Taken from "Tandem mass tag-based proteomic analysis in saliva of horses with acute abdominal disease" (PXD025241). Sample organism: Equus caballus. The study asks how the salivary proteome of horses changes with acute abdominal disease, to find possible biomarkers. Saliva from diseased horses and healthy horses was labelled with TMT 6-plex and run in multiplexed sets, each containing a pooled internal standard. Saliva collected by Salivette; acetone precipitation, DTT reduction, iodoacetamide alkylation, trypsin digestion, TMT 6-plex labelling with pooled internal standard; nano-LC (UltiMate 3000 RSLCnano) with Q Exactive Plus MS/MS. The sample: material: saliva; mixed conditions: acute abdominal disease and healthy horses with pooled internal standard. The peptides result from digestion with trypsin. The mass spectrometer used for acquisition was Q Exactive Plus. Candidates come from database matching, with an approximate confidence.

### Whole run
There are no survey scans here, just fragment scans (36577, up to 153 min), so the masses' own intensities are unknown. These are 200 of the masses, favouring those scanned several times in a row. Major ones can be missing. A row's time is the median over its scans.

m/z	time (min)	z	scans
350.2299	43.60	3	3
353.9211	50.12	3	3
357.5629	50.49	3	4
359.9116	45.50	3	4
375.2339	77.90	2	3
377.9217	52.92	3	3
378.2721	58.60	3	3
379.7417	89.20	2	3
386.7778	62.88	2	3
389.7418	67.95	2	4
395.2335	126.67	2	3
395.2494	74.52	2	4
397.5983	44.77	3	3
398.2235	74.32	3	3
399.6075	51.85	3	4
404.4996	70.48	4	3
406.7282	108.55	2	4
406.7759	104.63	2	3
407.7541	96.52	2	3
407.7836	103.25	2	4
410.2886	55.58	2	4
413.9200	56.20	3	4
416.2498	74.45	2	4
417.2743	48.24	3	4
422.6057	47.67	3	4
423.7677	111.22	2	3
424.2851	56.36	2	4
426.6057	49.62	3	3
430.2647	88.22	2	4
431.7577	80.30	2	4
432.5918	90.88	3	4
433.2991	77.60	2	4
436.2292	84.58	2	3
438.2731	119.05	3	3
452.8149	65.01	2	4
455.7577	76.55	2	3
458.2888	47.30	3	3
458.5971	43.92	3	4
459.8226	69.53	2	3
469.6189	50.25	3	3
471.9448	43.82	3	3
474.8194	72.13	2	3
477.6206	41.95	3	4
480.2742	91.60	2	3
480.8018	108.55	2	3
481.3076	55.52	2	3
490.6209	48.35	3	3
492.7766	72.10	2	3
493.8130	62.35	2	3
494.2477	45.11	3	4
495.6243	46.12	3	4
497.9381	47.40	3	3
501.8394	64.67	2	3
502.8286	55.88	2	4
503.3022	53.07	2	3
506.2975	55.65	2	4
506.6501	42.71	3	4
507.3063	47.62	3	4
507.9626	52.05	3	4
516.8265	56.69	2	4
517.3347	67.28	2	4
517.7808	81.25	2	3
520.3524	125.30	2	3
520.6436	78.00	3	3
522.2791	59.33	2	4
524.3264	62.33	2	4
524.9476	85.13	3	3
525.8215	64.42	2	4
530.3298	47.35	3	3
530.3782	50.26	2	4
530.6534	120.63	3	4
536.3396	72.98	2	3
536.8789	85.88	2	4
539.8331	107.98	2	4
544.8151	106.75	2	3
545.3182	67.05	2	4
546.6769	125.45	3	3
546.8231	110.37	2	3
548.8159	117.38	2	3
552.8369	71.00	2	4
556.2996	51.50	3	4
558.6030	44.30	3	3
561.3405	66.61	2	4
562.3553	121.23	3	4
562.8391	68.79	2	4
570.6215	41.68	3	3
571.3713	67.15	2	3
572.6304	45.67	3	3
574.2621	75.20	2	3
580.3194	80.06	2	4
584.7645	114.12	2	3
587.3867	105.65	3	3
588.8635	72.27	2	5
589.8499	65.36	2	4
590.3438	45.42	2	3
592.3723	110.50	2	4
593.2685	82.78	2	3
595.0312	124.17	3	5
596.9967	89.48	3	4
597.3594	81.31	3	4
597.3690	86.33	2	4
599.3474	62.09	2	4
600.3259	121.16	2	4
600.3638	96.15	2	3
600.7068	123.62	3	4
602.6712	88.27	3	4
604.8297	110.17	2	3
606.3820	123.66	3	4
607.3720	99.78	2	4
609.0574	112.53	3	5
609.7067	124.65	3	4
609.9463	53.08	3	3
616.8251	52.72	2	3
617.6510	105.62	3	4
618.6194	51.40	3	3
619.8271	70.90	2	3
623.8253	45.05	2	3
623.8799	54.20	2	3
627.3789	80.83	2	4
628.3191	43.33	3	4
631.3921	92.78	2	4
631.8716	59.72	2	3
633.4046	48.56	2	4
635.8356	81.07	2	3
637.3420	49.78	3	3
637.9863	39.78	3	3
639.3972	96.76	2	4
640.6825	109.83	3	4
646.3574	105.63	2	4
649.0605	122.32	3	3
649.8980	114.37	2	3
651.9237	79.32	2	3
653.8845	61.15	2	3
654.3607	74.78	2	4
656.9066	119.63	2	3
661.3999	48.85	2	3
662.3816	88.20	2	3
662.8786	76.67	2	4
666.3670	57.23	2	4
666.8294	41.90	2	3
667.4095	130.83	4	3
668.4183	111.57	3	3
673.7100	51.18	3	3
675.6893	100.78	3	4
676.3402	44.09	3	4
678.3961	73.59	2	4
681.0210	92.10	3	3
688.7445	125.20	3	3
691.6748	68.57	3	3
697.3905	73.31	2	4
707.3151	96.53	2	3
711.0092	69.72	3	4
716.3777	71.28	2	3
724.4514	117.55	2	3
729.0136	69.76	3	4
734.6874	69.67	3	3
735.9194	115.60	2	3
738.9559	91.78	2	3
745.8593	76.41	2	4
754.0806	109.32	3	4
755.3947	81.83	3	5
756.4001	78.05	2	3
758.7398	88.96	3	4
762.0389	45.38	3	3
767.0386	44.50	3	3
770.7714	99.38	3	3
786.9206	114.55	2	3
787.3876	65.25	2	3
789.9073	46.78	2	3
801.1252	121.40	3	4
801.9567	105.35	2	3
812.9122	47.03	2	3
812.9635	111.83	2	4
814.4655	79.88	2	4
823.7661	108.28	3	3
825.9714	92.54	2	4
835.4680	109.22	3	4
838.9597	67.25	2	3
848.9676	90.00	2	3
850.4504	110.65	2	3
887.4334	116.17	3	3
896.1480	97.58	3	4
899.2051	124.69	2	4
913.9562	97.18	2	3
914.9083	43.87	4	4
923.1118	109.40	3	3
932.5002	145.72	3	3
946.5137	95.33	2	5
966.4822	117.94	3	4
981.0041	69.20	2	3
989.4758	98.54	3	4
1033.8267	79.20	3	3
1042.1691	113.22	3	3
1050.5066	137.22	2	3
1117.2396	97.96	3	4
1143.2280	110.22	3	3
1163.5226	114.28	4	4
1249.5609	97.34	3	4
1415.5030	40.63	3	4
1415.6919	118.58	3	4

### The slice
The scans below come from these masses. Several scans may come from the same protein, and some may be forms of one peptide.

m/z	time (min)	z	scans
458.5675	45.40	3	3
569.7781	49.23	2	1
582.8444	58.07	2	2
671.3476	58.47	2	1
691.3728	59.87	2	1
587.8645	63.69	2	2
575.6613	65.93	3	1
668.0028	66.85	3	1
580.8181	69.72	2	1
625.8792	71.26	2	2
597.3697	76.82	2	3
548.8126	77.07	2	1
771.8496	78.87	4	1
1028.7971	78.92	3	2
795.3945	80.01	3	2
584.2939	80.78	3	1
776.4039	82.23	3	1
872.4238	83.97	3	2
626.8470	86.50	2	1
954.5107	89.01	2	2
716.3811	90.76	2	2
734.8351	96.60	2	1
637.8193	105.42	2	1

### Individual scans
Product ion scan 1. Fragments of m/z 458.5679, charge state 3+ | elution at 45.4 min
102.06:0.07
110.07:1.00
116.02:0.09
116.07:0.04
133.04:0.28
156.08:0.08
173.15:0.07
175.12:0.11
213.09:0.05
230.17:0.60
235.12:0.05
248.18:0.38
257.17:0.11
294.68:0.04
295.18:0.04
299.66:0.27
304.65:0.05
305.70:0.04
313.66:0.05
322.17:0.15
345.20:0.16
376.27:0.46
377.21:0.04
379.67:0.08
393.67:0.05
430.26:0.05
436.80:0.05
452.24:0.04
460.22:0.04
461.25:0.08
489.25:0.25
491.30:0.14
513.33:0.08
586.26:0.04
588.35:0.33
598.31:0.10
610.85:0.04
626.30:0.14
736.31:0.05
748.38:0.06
Fragment matches:
* 110.07 = imm H
* 133.04 = imm C(cam)
* 213.09 = int. PD
* 230.17 = whole tag
* 294.68 = y3++
* 304.65 = b4-H2O++
* 313.66 = b4++
* 345.20 = b1
* 376.27 = y1
* 393.67 = b5++
* 461.25 = a3
* 489.25 = b3
* 491.30 = y2
* 588.35 = y3
* 598.31 = a4
* 626.30 = b4
* 748.38 = y4
Best match: (tmt)-N(deam)GSHC(cam)PDK(tmt)
Conf.: very strong, 99%
Protein: Serotransferrin (TF, P27425)

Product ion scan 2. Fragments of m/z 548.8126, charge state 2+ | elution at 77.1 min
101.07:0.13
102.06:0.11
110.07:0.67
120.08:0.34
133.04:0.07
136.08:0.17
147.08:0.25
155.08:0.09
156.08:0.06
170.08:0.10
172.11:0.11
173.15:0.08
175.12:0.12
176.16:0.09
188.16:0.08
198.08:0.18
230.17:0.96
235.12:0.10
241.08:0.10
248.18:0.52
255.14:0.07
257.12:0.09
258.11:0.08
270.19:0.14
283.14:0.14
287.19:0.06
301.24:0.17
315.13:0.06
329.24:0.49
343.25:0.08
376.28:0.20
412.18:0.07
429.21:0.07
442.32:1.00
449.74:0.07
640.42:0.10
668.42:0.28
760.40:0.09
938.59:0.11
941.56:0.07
Fragment matches:
* 101.07 = imm Q
* 102.06 = imm E
* 147.08 = y1
* 230.17 = whole tag
* 257.12 = y2-H2O
* 258.11 = y2-NH3
* 283.14 = int. PGQ
* 301.24 = a1
* 315.13 = y3-NH3
* 329.24 = b1
* 412.18 = y4-NH3
* 429.21 = y4
* 442.32 = b2
* 640.42 = a4
* 668.42 = b4
Best match: (tmt)-VIPEPGQQ
Conf.: very strong, 98%
Protein: Uncharacterized protein (F7DIE1)

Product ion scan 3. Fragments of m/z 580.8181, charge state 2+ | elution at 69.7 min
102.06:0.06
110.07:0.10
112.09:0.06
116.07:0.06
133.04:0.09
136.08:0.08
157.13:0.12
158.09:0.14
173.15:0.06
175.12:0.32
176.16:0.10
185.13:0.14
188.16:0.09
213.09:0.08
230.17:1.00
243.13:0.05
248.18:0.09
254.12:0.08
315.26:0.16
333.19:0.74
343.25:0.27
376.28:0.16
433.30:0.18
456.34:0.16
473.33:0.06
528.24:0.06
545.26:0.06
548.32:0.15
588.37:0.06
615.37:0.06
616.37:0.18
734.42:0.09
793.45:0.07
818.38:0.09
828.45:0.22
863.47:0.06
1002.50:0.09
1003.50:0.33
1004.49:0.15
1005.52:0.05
Fragment matches:
* 112.09 = imm R-NH3
* 133.04 = imm C(cam)
* 158.09 = y1-NH3
* 175.12 = y1
* 230.17 = whole tag
* 315.26 = a1
* 333.19 = y3
* 343.25 = b1
* 456.34 = b2
* 528.24 = y5-NH3
* 588.37 = a3
* 616.37 = b3
* 818.38 = y7
* 828.45 = b5
Best match: (tmt)-LLC(cam)PDGTR
Conf.: strong, 95%
Protein: Serotransferrin (TF, P27425)

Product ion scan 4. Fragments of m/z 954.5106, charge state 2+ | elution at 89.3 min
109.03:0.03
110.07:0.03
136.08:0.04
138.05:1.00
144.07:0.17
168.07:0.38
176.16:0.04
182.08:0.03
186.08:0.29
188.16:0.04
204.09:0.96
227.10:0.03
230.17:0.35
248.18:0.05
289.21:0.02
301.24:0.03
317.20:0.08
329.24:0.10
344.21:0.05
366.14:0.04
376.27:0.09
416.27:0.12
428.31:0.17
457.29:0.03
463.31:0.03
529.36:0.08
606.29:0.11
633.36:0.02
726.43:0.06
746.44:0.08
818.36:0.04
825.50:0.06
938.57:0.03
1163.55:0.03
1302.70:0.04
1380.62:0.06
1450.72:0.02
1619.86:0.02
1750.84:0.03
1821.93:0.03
Fragment matches:
* 230.17 = whole tag
* 289.21 = a1
* 317.20 = b1
* 376.27 = y1
* 606.29 = b4
* 818.36 = b6
* 1302.70 = y9
Best match: (tmt)-SSSDPDLTWNSLK(tmt)
Conf.: weak, 40%
Lower-ranked matches: something unlisted - weak, 60%
Protein: Serotransferrin (TF, P27425), if the peptide is right

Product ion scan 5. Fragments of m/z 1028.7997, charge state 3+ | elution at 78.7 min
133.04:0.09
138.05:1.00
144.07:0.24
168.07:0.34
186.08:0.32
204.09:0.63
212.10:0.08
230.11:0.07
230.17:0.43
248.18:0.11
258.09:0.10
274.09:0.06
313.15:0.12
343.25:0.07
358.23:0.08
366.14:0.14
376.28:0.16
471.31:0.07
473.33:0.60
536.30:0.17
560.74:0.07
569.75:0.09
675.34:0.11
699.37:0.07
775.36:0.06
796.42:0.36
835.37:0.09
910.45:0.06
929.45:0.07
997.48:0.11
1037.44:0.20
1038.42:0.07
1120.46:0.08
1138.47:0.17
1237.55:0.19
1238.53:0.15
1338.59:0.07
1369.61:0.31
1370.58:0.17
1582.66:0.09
Fragment matches:
* 133.04 = imm C(cam)
* 230.17 = whole tag
* 376.28 = y1
* 536.30 = y2
* 675.34 = b4
* 699.37 = y3
* 796.42 = y4
* 835.37 = b5
* 910.45 = y5
* 997.48 = y6
* 1037.44 = b7
* 1120.46 = b8-H2O
* 1138.47 = b8
* 1237.55 = b9
* 1338.59 = b10
* 1369.61 = y9
Best match: (tmt)-TSQEC(cam)SDTVTQTFPC(cam)DSNPYC(cam)K(tmt) at M+1
Conf.: very strong, 99%
Protein: VWFD domain-containing protein (F6WJD5)

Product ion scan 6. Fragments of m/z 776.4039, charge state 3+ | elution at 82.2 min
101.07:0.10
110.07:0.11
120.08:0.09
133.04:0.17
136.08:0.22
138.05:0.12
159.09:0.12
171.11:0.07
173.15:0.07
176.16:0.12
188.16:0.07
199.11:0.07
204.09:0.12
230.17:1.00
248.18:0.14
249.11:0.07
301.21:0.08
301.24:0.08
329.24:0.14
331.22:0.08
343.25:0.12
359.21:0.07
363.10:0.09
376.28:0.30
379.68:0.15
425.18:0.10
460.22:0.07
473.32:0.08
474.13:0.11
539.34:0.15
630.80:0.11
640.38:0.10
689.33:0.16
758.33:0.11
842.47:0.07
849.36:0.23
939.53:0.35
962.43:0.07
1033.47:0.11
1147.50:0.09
Fragment matches:
* 101.07 = imm Q
* 133.04 = imm C(cam)
* 136.08 = imm Y
* 230.17 = whole tag
* 376.28 = y1
* 460.22 = b2
* 539.34 = y2
* 640.38 = y3
* 689.33 = b4
* 842.47 = y5
* 849.36 = b5
* 939.53 = y6
* 962.43 = b6
* 1033.47 = b7
* 1147.50 = b8
Best match: (tmt)-DDTQC(cam)LANLQPTTTYK(tmt)
Conf.: very strong, 99%
Protein: Serotransferrin (TF, P27425)

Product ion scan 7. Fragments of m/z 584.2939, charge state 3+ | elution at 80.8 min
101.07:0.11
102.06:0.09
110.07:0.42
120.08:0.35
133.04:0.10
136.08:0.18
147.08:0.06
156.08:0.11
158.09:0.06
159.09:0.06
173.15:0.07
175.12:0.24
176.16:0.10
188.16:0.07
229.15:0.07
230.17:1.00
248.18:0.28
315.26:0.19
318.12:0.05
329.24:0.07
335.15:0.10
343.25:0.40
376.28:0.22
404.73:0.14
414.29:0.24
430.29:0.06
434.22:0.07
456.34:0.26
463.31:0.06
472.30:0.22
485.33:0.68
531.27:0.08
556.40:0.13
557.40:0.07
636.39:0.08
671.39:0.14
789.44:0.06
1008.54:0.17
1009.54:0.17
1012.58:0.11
Fragment matches:
* 101.07 = imm Q
* 133.04 = imm C(cam)
* 158.09 = y1-NH3
* 175.12 = y1
* 230.17 = whole tag
* 315.26 = a1
* 318.12 = y2-NH3
* 335.15 = y2
* 343.25 = b1
* 434.22 = y3
* 456.34 = b2
* 556.40 = a3
Best match: (tmt)-LIQIDDNNC(cam)VC(cam)R at M+2
Conf.: moderate, 75%
Lower-ranked matches: something unlisted - very weak, 25%
Protein: VWFD domain-containing protein (F6WJD5), if the peptide is right

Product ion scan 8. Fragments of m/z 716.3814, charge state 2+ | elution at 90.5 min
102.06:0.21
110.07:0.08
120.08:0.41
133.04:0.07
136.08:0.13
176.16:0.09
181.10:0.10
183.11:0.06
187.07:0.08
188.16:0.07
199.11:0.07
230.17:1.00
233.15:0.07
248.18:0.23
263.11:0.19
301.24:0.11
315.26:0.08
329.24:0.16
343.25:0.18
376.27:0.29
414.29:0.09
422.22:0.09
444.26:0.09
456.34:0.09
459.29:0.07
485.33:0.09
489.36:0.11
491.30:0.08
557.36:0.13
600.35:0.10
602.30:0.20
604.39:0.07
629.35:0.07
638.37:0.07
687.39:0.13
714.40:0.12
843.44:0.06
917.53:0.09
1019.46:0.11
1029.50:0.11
Fragment matches:
* 102.06 = imm E
* 230.17 = whole tag
* 233.15 = y2
* 414.29 = b2
* 485.33 = b3
* 600.35 = b4
* 714.40 = b5
* 843.44 = b6
* 1029.50 = b8
Best match: (tmt)-AIADNEADAVTL
Conf.: strong, 90%
Protein: Serotransferrin (TF, P27425)

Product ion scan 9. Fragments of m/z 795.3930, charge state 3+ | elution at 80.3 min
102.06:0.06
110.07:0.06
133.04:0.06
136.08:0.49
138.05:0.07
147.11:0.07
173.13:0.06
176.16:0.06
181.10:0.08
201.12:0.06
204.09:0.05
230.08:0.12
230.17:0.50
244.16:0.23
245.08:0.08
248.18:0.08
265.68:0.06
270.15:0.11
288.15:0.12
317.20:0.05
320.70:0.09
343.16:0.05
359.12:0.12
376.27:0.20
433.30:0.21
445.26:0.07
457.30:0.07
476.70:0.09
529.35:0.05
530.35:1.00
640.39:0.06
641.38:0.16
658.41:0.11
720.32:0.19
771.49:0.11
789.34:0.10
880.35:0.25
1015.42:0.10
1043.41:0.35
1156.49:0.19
Fragment matches:
* 102.06 = imm E
* 133.04 = imm C(cam)
* 136.08 = imm Y
* 230.08 = int. ND
* 230.17 = whole tag
* 245.08 = int. DE
* 265.68 = y3++
* 317.20 = b1
* 343.16 = int. IND
* 359.12 = int. NDE
* 376.27 = y1
* 433.30 = y2
* 445.26 = b2
* 530.35 = y3
* 640.39 = y4-H2O
* 641.38 = y4-NH3
* 658.41 = y4
* 720.32 = b4
* 771.49 = y5
* 880.35 = b5
* 1015.42 = a6
* 1043.41 = b6
* 1156.49 = b7
Best match: (tmt)-SQC(cam)DC(cam)YINDEVIQPGK(tmt)
Conf.: very strong, 99%
Protein: VWFD domain-containing protein (F6WJD5)

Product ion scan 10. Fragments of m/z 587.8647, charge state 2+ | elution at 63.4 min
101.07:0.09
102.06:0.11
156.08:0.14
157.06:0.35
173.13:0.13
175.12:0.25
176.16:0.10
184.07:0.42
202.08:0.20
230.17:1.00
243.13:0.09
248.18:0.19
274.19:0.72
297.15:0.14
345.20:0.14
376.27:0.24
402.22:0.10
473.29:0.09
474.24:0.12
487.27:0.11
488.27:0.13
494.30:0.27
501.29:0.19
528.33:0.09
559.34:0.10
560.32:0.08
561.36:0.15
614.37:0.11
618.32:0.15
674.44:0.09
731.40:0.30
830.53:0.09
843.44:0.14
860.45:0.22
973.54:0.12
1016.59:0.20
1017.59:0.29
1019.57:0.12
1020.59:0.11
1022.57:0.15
Fragment matches:
* 101.07 = imm Q
* 230.17 = whole tag
* 345.20 = b1
* 376.27 = y1
* 402.22 = b2
* 473.29 = a3
* 501.29 = b3
* 561.36 = y3
* 614.37 = b4
* 674.44 = y4
* 830.53 = y6
Best match: (tmt)-DGVIGQK(tmt)
Conf.: very strong, 98%
Protein: VWFD domain-containing protein (F6WJD5)

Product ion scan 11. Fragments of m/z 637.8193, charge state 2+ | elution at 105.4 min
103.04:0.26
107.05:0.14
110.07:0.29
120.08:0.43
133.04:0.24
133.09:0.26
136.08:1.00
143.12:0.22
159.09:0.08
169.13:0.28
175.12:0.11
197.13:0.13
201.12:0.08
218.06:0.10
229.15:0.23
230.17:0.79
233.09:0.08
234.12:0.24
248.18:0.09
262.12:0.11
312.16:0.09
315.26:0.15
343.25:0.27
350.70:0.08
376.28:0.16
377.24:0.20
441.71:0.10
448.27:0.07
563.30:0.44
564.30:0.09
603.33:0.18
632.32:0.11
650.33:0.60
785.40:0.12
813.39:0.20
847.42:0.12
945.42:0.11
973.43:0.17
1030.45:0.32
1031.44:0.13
Fragment matches:
* 120.08 = imm F
* 133.04 = imm C(cam)
* 136.08 = imm Y
* 230.17 = whole tag
* 377.24 = b1
* 448.27 = b2
* 563.30 = b3
* 632.32 = b4-H2O
* 650.33 = b4
* 785.40 = a5
* 813.39 = b5
* 973.43 = b6
* 1030.45 = b7
Best match: (tmt)-FADSYC(cam)GIL
Conf.: very strong, 99%
Protein: VWFD domain-containing protein (F6WJD5)

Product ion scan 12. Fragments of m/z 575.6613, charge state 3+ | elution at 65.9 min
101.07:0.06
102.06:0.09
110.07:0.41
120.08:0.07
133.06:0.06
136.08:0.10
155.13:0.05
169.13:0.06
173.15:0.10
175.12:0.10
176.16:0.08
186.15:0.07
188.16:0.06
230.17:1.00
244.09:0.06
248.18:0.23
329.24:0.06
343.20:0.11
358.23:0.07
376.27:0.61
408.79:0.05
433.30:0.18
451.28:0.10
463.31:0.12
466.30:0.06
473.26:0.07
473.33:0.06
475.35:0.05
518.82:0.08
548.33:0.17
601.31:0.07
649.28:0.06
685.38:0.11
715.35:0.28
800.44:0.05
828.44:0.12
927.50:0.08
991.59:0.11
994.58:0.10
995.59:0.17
Fragment matches:
* 101.07 = imm Q
* 110.07 = imm H
* 230.17 = whole tag
* 244.09 = int. DQ
* 343.20 = y4++
* 358.23 = b1
* 376.27 = y1
* 433.30 = y2
* 473.26 = b2
* 548.33 = y3
* 601.31 = b3
* 685.38 = y4
* 715.35 = b4
* 800.44 = a5
* 828.44 = b5
* 927.50 = b6
Best match: (tmt)-QDQNIVLHDGK(tmt)
Conf.: very strong, 99%
Protein: VWFD domain-containing protein (F6WJD5)

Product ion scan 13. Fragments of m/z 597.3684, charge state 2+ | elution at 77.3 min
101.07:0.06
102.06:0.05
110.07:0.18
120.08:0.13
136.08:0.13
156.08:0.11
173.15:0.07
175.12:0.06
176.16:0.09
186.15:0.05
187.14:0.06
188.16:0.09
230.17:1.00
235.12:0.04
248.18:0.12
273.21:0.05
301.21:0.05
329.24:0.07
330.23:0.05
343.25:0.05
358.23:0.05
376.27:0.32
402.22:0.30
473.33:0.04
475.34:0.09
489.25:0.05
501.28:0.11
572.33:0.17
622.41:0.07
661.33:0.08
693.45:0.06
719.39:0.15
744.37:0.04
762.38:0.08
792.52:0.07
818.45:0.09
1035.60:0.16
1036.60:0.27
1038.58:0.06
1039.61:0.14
Fragment matches:
* 120.08 = imm F
* 230.17 = whole tag
* 376.27 = y1
* 402.22 = b2
* 475.34 = y2
* 501.28 = b3
* 572.33 = b4
* 622.41 = y3
* 693.45 = y4
* 719.39 = b5
* 792.52 = y5
* 818.45 = b6
Best match: (tmt)-GDVAFVK(tmt)
Conf.: moderate, 70%
Lower-ranked matches: something unlisted - very weak, 30%
Protein: Serotransferrin (TF, P27425) (or a close relative), if the peptide is right

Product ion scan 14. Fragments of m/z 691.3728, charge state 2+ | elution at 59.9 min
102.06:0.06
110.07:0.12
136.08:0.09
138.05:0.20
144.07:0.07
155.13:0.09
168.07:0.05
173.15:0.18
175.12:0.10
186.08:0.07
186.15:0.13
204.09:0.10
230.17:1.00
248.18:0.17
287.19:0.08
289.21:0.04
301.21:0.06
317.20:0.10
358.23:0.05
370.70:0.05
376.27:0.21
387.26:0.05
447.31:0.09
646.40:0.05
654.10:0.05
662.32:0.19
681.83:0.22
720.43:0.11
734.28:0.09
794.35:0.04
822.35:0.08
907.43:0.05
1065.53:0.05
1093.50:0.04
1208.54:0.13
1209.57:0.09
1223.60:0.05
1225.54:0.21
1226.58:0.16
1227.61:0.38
Fragment matches:
* 102.06 = imm E
* 230.17 = whole tag
* 289.21 = a1
* 317.20 = b1
* 376.27 = y1
* 447.31 = y2
* 662.32 = b4
* 720.43 = y4
* 794.35 = a5
* 822.35 = b5
* 1065.53 = y7
Best match: (tmt)-STEDC(cam)IAK(tmt)
Conf.: very strong, 99%
Protein: Serotransferrin (TF, P27425)

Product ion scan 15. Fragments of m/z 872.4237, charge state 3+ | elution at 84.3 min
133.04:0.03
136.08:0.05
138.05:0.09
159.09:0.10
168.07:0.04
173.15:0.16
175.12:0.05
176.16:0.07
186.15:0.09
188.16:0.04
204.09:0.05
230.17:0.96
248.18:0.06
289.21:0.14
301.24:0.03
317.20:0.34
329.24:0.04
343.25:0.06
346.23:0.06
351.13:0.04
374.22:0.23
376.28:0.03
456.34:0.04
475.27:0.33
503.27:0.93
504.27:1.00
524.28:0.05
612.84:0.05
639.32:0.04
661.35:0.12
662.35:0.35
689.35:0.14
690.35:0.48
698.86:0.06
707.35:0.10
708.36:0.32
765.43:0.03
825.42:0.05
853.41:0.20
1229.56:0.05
Fragment matches:
* 133.04 = imm C(cam)
* 175.12 = y1
* 230.17 = whole tag
* 301.24 = a1
* 329.24 = b1
* 524.28 = y4
* 612.84 = y8++
* 661.35 = y9-H2O++
* 690.35 = y10-NH3++
* 698.86 = y10++
Best match: (tmt)-VC(cam)GLC(cam)GNNN(deam)GDLK(tmt)DDFTTR
Conf.: weak, 60%
Lower-ranked matches: (tmt)-VC(cam)GLC(cam)GNN(deam)NGDLK(tmt)DDFTTR - very weak, 10%; (tmt)-VC(cam)GLC(cam)GN(deam)NNGDLK(tmt)DDFTTR - very weak, 5%; something unlisted - very weak, 25%
Protein: VWFD domain-containing protein (F6WJD5), if the peptide is right

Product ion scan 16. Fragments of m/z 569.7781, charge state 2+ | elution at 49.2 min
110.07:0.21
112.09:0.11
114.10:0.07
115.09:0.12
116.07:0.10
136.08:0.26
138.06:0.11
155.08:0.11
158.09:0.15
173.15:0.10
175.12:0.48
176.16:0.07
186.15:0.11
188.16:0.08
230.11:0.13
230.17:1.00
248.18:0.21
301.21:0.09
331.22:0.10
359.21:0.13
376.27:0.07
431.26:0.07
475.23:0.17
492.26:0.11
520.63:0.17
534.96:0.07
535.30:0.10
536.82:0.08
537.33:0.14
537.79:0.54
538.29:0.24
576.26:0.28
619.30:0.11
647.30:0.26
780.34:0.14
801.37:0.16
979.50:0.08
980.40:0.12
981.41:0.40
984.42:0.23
Fragment matches:
* 112.09 = imm R-NH3
* 136.08 = imm Y
* 158.09 = y1-NH3
* 175.12 = y1
* 230.17 = whole tag
* 331.22 = a1
* 359.21 = b1
* 475.23 = y4-NH3
* 492.26 = y4
* 576.26 = b3
* 619.30 = a4
* 647.30 = b4
* 780.34 = y7
* 801.37 = b6
Best match: (tmt)-EGC(cam)APGYR
Conf.: very strong, 98%
Protein: Serotransferrin (TF, P27425)

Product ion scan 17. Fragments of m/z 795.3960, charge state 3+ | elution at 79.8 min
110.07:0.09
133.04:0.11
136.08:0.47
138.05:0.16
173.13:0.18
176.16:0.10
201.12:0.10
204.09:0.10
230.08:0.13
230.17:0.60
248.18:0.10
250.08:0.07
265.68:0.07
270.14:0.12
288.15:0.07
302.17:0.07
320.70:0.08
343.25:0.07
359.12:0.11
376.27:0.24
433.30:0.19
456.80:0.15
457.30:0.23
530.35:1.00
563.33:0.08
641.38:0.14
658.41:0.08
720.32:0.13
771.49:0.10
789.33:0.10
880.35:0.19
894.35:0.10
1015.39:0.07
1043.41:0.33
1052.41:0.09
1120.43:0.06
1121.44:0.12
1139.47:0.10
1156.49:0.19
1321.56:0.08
The same precursor as scan 9. Shared peaks include scan 9's b6, b7, y1, y2, y3, y3++, y4 and y5.
Fragment matches:
* 133.04 = imm C(cam)
* 136.08 = imm Y
* 230.08 = int. ND
* 230.17 = whole tag
* 265.68 = y3++
* 359.12 = int. NDE
* 376.27 = y1
* 433.30 = y2
* 530.35 = y3
* 641.38 = y4-NH3
* 658.41 = y4
* 720.32 = b4
* 771.49 = y5
* 880.35 = b5
* 1043.41 = b6
* 1139.47 = b7-NH3
* 1156.49 = b7
Best match: (tmt)-SQC(cam)DC(cam)YINDEVIQPGK(tmt)
Conf.: very strong, 99%
Protein: VWFD domain-containing protein (F6WJD5)

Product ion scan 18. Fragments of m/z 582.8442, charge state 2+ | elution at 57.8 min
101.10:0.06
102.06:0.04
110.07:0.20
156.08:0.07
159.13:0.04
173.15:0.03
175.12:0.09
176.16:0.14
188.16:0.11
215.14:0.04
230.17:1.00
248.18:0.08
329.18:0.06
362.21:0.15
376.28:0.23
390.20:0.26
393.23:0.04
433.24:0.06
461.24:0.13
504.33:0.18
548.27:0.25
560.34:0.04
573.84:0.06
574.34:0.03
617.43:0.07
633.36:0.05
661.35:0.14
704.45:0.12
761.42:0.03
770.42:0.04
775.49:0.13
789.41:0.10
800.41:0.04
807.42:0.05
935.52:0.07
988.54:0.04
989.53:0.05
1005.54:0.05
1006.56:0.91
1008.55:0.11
Fragment matches:
* 230.17 = whole tag
* 329.18 = int. GTVA
* 362.21 = a1
* 376.28 = y1
* 390.20 = b1
* 548.27 = b3
* 573.84 = parent-H2O++
* 574.34 = parent-NH3++
* 761.42 = a6
* 775.49 = y6
* 789.41 = b6
Best match: (tmt)-C(cam)GTVAAK(tmt)
Conf.: moderate, 70%
Lower-ranked matches: something unlisted - very weak, 30%
Protein: VWFD domain-containing protein (F6WJD5), if the peptide is right

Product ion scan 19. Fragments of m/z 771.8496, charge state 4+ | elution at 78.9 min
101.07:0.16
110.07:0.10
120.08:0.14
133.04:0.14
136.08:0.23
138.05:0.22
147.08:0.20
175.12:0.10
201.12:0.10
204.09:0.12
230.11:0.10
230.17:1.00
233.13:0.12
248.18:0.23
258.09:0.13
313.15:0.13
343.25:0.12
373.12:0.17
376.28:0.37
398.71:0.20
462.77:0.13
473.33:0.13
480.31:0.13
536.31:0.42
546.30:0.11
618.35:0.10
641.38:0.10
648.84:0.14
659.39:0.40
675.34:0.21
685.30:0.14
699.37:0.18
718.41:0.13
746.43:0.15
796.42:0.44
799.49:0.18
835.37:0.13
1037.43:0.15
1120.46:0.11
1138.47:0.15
Fragment matches:
* 101.07 = imm Q
* 120.08 = imm F
* 133.04 = imm C(cam)
* 136.08 = imm Y
* 230.17 = whole tag
* 373.12 = int. PC(cam)D
* 376.28 = y1
* 398.71 = y4++
* 536.31 = y2
* 546.30 = b3
* 675.34 = b4
* 685.30 = y9++
* 699.37 = y3
* 796.42 = y4
* 835.37 = b5
* 1037.43 = b7
* 1120.46 = b8-H2O
* 1138.47 = b8
Best match: (tmt)-TSQEC(cam)SDTVTQTFPC(cam)DSNPYC(cam)K(tmt) at M+1
Conf.: strong, 85%
Lower-ranked matches: something unlisted - very weak, 15%
Protein: VWFD domain-containing protein (F6WJD5)

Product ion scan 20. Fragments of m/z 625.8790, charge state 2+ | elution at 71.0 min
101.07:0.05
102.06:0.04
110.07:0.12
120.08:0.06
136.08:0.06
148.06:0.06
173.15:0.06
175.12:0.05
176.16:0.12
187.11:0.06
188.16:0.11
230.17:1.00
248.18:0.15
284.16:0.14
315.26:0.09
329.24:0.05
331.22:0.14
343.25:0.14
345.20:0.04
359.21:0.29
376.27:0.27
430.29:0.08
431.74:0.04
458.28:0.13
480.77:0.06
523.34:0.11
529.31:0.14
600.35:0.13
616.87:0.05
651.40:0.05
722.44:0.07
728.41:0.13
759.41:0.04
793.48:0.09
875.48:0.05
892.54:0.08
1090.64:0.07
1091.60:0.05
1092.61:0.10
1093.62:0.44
Fragment matches:
* 101.07 = imm Q
* 102.06 = imm E
* 120.08 = imm F
* 230.17 = whole tag
* 331.22 = a1
* 359.21 = b1
* 376.27 = y1
* 430.29 = a2
* 458.28 = b2
* 523.34 = y2
* 529.31 = b3
* 600.35 = b4
* 616.87 = parent-H2O++
* 651.40 = y3
* 722.44 = y4
* 728.41 = b5
* 793.48 = y5
* 875.48 = b6
* 892.54 = y6
Best match: (tmt)-EVAAQFK(tmt)
Conf.: very strong, 99%
Protein: Secretoglobin family 2A member 2 (LOC100629936, F6WF42)

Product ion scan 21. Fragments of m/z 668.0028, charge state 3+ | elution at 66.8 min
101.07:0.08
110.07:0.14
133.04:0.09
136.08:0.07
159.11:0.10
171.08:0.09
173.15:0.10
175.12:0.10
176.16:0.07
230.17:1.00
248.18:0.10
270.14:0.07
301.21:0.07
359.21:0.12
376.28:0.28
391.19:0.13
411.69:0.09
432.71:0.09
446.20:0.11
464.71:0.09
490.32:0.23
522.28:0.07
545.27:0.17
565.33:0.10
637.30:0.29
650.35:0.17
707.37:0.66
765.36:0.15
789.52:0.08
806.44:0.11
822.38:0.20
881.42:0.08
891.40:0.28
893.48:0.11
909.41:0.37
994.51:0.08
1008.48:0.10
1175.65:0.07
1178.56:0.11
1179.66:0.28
Fragment matches:
* 101.07 = imm Q
* 133.04 = imm C(cam)
* 136.08 = imm Y
* 230.17 = whole tag
* 359.21 = b1
* 376.28 = y1
* 490.32 = y2
* 522.28 = b2
* 637.30 = b3
* 650.35 = y3
* 707.37 = y4
* 765.36 = b4
* 806.44 = y5
* 822.38 = b5
* 881.42 = a6
* 891.40 = b6-H2O
* 893.48 = y6
* 909.41 = b6
* 994.51 = y7
* 1008.48 = b7
* 1178.56 = b9-H2O
Best match: (tmt)-EYDQGSVTSVGC(cam)NK(tmt)
Conf.: very strong, 99%
Protein: VWFD domain-containing protein (F6WJD5)

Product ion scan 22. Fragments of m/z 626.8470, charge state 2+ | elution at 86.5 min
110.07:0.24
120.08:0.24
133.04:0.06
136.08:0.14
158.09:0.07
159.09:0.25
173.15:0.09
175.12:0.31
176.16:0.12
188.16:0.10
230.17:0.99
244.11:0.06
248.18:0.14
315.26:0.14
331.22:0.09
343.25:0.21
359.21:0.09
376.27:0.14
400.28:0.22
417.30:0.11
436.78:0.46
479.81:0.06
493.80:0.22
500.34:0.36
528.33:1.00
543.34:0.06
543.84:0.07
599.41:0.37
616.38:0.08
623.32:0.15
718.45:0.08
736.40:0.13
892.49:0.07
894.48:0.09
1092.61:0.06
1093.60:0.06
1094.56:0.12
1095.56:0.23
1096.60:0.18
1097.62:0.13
Fragment matches:
* 136.08 = imm Y
* 158.09 = y1-NH3
* 159.09 = imm W
* 175.12 = y1
* 230.17 = whole tag
* 331.22 = a1
* 359.21 = b1
* 623.32 = b3
* 736.40 = b4
* 892.49 = b6
* 894.48 = y7
Best match: (tmt)-ETYIVGWR
Conf.: moderate, 80%
Lower-ranked matches: something unlisted - very weak, 20%
Protein: VWFD domain-containing protein (F6WJD5), if the peptide is right

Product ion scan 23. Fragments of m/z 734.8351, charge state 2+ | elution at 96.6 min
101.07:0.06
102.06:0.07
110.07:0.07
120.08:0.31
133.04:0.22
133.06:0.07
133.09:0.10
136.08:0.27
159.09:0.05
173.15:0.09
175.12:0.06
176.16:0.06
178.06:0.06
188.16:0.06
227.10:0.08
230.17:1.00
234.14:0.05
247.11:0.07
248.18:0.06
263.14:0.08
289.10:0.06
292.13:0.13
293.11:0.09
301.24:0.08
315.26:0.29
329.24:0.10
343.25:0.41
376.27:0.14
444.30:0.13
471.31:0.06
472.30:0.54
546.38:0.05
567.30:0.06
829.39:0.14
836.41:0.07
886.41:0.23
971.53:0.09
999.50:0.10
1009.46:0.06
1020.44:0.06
Fragment matches:
* 101.07 = imm Q
* 120.08 = imm F
* 133.04 = imm C(cam)
* 136.08 = imm Y
* 230.17 = whole tag
* 292.13 = y2-H2O
* 293.11 = y2-NH3
* 567.30 = b3
* 829.39 = b5
* 886.41 = b6
* 999.50 = b7
Best match: (tmt)-SYSFDGLC(cam)QY
Conf.: moderate, 65%
Lower-ranked matches: something unlisted - very weak, 35%
Protein: VWFD domain-containing protein (F6WJD5), if the peptide is right

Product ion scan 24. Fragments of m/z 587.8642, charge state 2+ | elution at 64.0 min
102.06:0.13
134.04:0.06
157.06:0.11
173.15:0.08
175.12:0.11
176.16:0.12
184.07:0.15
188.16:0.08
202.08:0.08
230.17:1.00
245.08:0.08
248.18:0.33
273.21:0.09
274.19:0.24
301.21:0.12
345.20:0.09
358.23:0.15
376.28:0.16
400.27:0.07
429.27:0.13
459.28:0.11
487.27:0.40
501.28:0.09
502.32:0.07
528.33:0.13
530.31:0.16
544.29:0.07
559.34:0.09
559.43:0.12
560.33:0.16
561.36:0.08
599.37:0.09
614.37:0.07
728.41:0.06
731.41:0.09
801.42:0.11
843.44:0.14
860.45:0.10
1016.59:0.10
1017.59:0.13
Fragment matches:
* 230.17 = whole tag
* 345.20 = b1
* 376.28 = y1
* 501.28 = b3
* 561.36 = y3
* 614.37 = b4
Best match: (tmt)-DGVIGQK(tmt)
Conf.: very weak, 35%
Lower-ranked matches: something unlisted - moderate, 65%
Protein: VWFD domain-containing protein (F6WJD5), if the peptide is right

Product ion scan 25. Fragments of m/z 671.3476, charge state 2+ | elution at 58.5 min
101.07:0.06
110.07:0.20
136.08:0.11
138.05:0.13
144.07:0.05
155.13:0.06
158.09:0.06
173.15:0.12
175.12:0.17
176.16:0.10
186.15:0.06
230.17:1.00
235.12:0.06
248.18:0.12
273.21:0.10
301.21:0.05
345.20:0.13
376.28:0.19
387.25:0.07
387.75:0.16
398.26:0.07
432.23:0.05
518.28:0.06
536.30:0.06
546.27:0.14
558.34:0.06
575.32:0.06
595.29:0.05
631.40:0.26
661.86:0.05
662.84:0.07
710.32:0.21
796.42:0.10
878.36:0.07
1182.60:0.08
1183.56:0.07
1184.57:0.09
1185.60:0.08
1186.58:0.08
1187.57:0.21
Fragment matches:
* 136.08 = imm Y
* 230.17 = whole tag
* 345.20 = b1
* 376.28 = y1
* 432.23 = b2
* 518.28 = a3
* 536.30 = y2
* 546.27 = b3
* 662.84 = parent-NH3++
* 796.42 = y4
Best match: (tmt)-DSNPYC(cam)K(tmt)
Conf.: strong, 95%
Protein: VWFD domain-containing protein (F6WJD5)

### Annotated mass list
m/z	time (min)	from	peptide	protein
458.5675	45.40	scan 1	(tmt)-N(deam)GSHC(cam)PDK(tmt)	TF
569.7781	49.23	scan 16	(tmt)-EGC(cam)APGYR	TF
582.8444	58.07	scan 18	(tmt)-C(cam)GTVAAK(tmt) (uncertain)	VWFD domain-containing protein (F6WJD5), if the peptide is right
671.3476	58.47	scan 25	(tmt)-DSNPYC(cam)K(tmt)	VWFD domain-containing protein (F6WJD5)
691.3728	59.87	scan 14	(tmt)-STEDC(cam)IAK(tmt)	TF
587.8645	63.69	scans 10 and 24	(tmt)-DGVIGQK(tmt)	VWFD domain-containing protein (F6WJD5)
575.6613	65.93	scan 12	(tmt)-QDQNIVLHDGK(tmt)	VWFD domain-containing protein (F6WJD5)
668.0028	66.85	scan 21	(tmt)-EYDQGSVTSVGC(cam)NK(tmt)	VWFD domain-containing protein (F6WJD5)
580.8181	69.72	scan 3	(tmt)-LLC(cam)PDGTR	TF
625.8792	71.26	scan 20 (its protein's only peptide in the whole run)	(tmt)-EVAAQFK(tmt)	Secretoglobin family 2A member 2 (F6WF42) (rests on one peptide)
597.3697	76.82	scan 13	(tmt)-GDVAFVK(tmt) (uncertain)	TF (or a close relative), if the peptide is right
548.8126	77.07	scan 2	(tmt)-VIPEPGQQ	Uncharacterized protein (F7DIE1)
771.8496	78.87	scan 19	(tmt)-TSQEC(cam)SDTVTQTFPC(cam)DSNPYC(cam)K(tmt) at M+1	VWFD domain-containing protein (F6WJD5)
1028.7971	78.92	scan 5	(tmt)-TSQEC(cam)SDTVTQTFPC(cam)DSNPYC(cam)K(tmt) at M+1	VWFD domain-containing protein (F6WJD5)
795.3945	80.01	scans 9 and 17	(tmt)-SQC(cam)DC(cam)YINDEVIQPGK(tmt)	VWFD domain-containing protein (F6WJD5)
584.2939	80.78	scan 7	(tmt)-LIQIDDNNC(cam)VC(cam)R at M+2 (uncertain)	VWFD domain-containing protein (F6WJD5), if the peptide is right
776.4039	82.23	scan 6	(tmt)-DDTQC(cam)LANLQPTTTYK(tmt)	TF
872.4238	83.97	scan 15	(tmt)-VC(cam)GLC(cam)GNNN(deam)GDLK(tmt)DDFTTR (uncertain)	VWFD domain-containing protein (F6WJD5), if the peptide is right
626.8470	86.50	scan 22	(tmt)-ETYIVGWR (uncertain)	VWFD domain-containing protein (F6WJD5), if the peptide is right
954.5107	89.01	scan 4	(tmt)-SSSDPDLTWNSLK(tmt) (only a guess)	TF, if the peptide is right
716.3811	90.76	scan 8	(tmt)-AIADNEADAVTL	TF
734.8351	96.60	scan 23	(tmt)-SYSFDGLC(cam)QY (uncertain)	VWFD domain-containing protein (F6WJD5), if the peptide is right
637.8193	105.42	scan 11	(tmt)-FADSYC(cam)GIL	VWFD domain-containing protein (F6WJD5)

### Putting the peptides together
- Scans 1, 3, 6, 8, 14 and 16: 6 peptides of Serotransferrin (TF, P27425). These scans cover residues 67-78, 394-401, 506-513, 588-595, 638-645 and 660-675 of its 706 residues. Scans 4 and 13 may belong here too.
- Scans 5, 9, 10, 11, 12, 17, 19, 21 and 25: 7 peptides of VWFD domain-containing protein (F6WJD5). These scans cover residues 563-571, 693-708, 805-818, 900-910, 1003-1024 and 1127-1133 of its 1719 residues. Scans 7, 15, 18, 22, 23 and 24 may belong here too.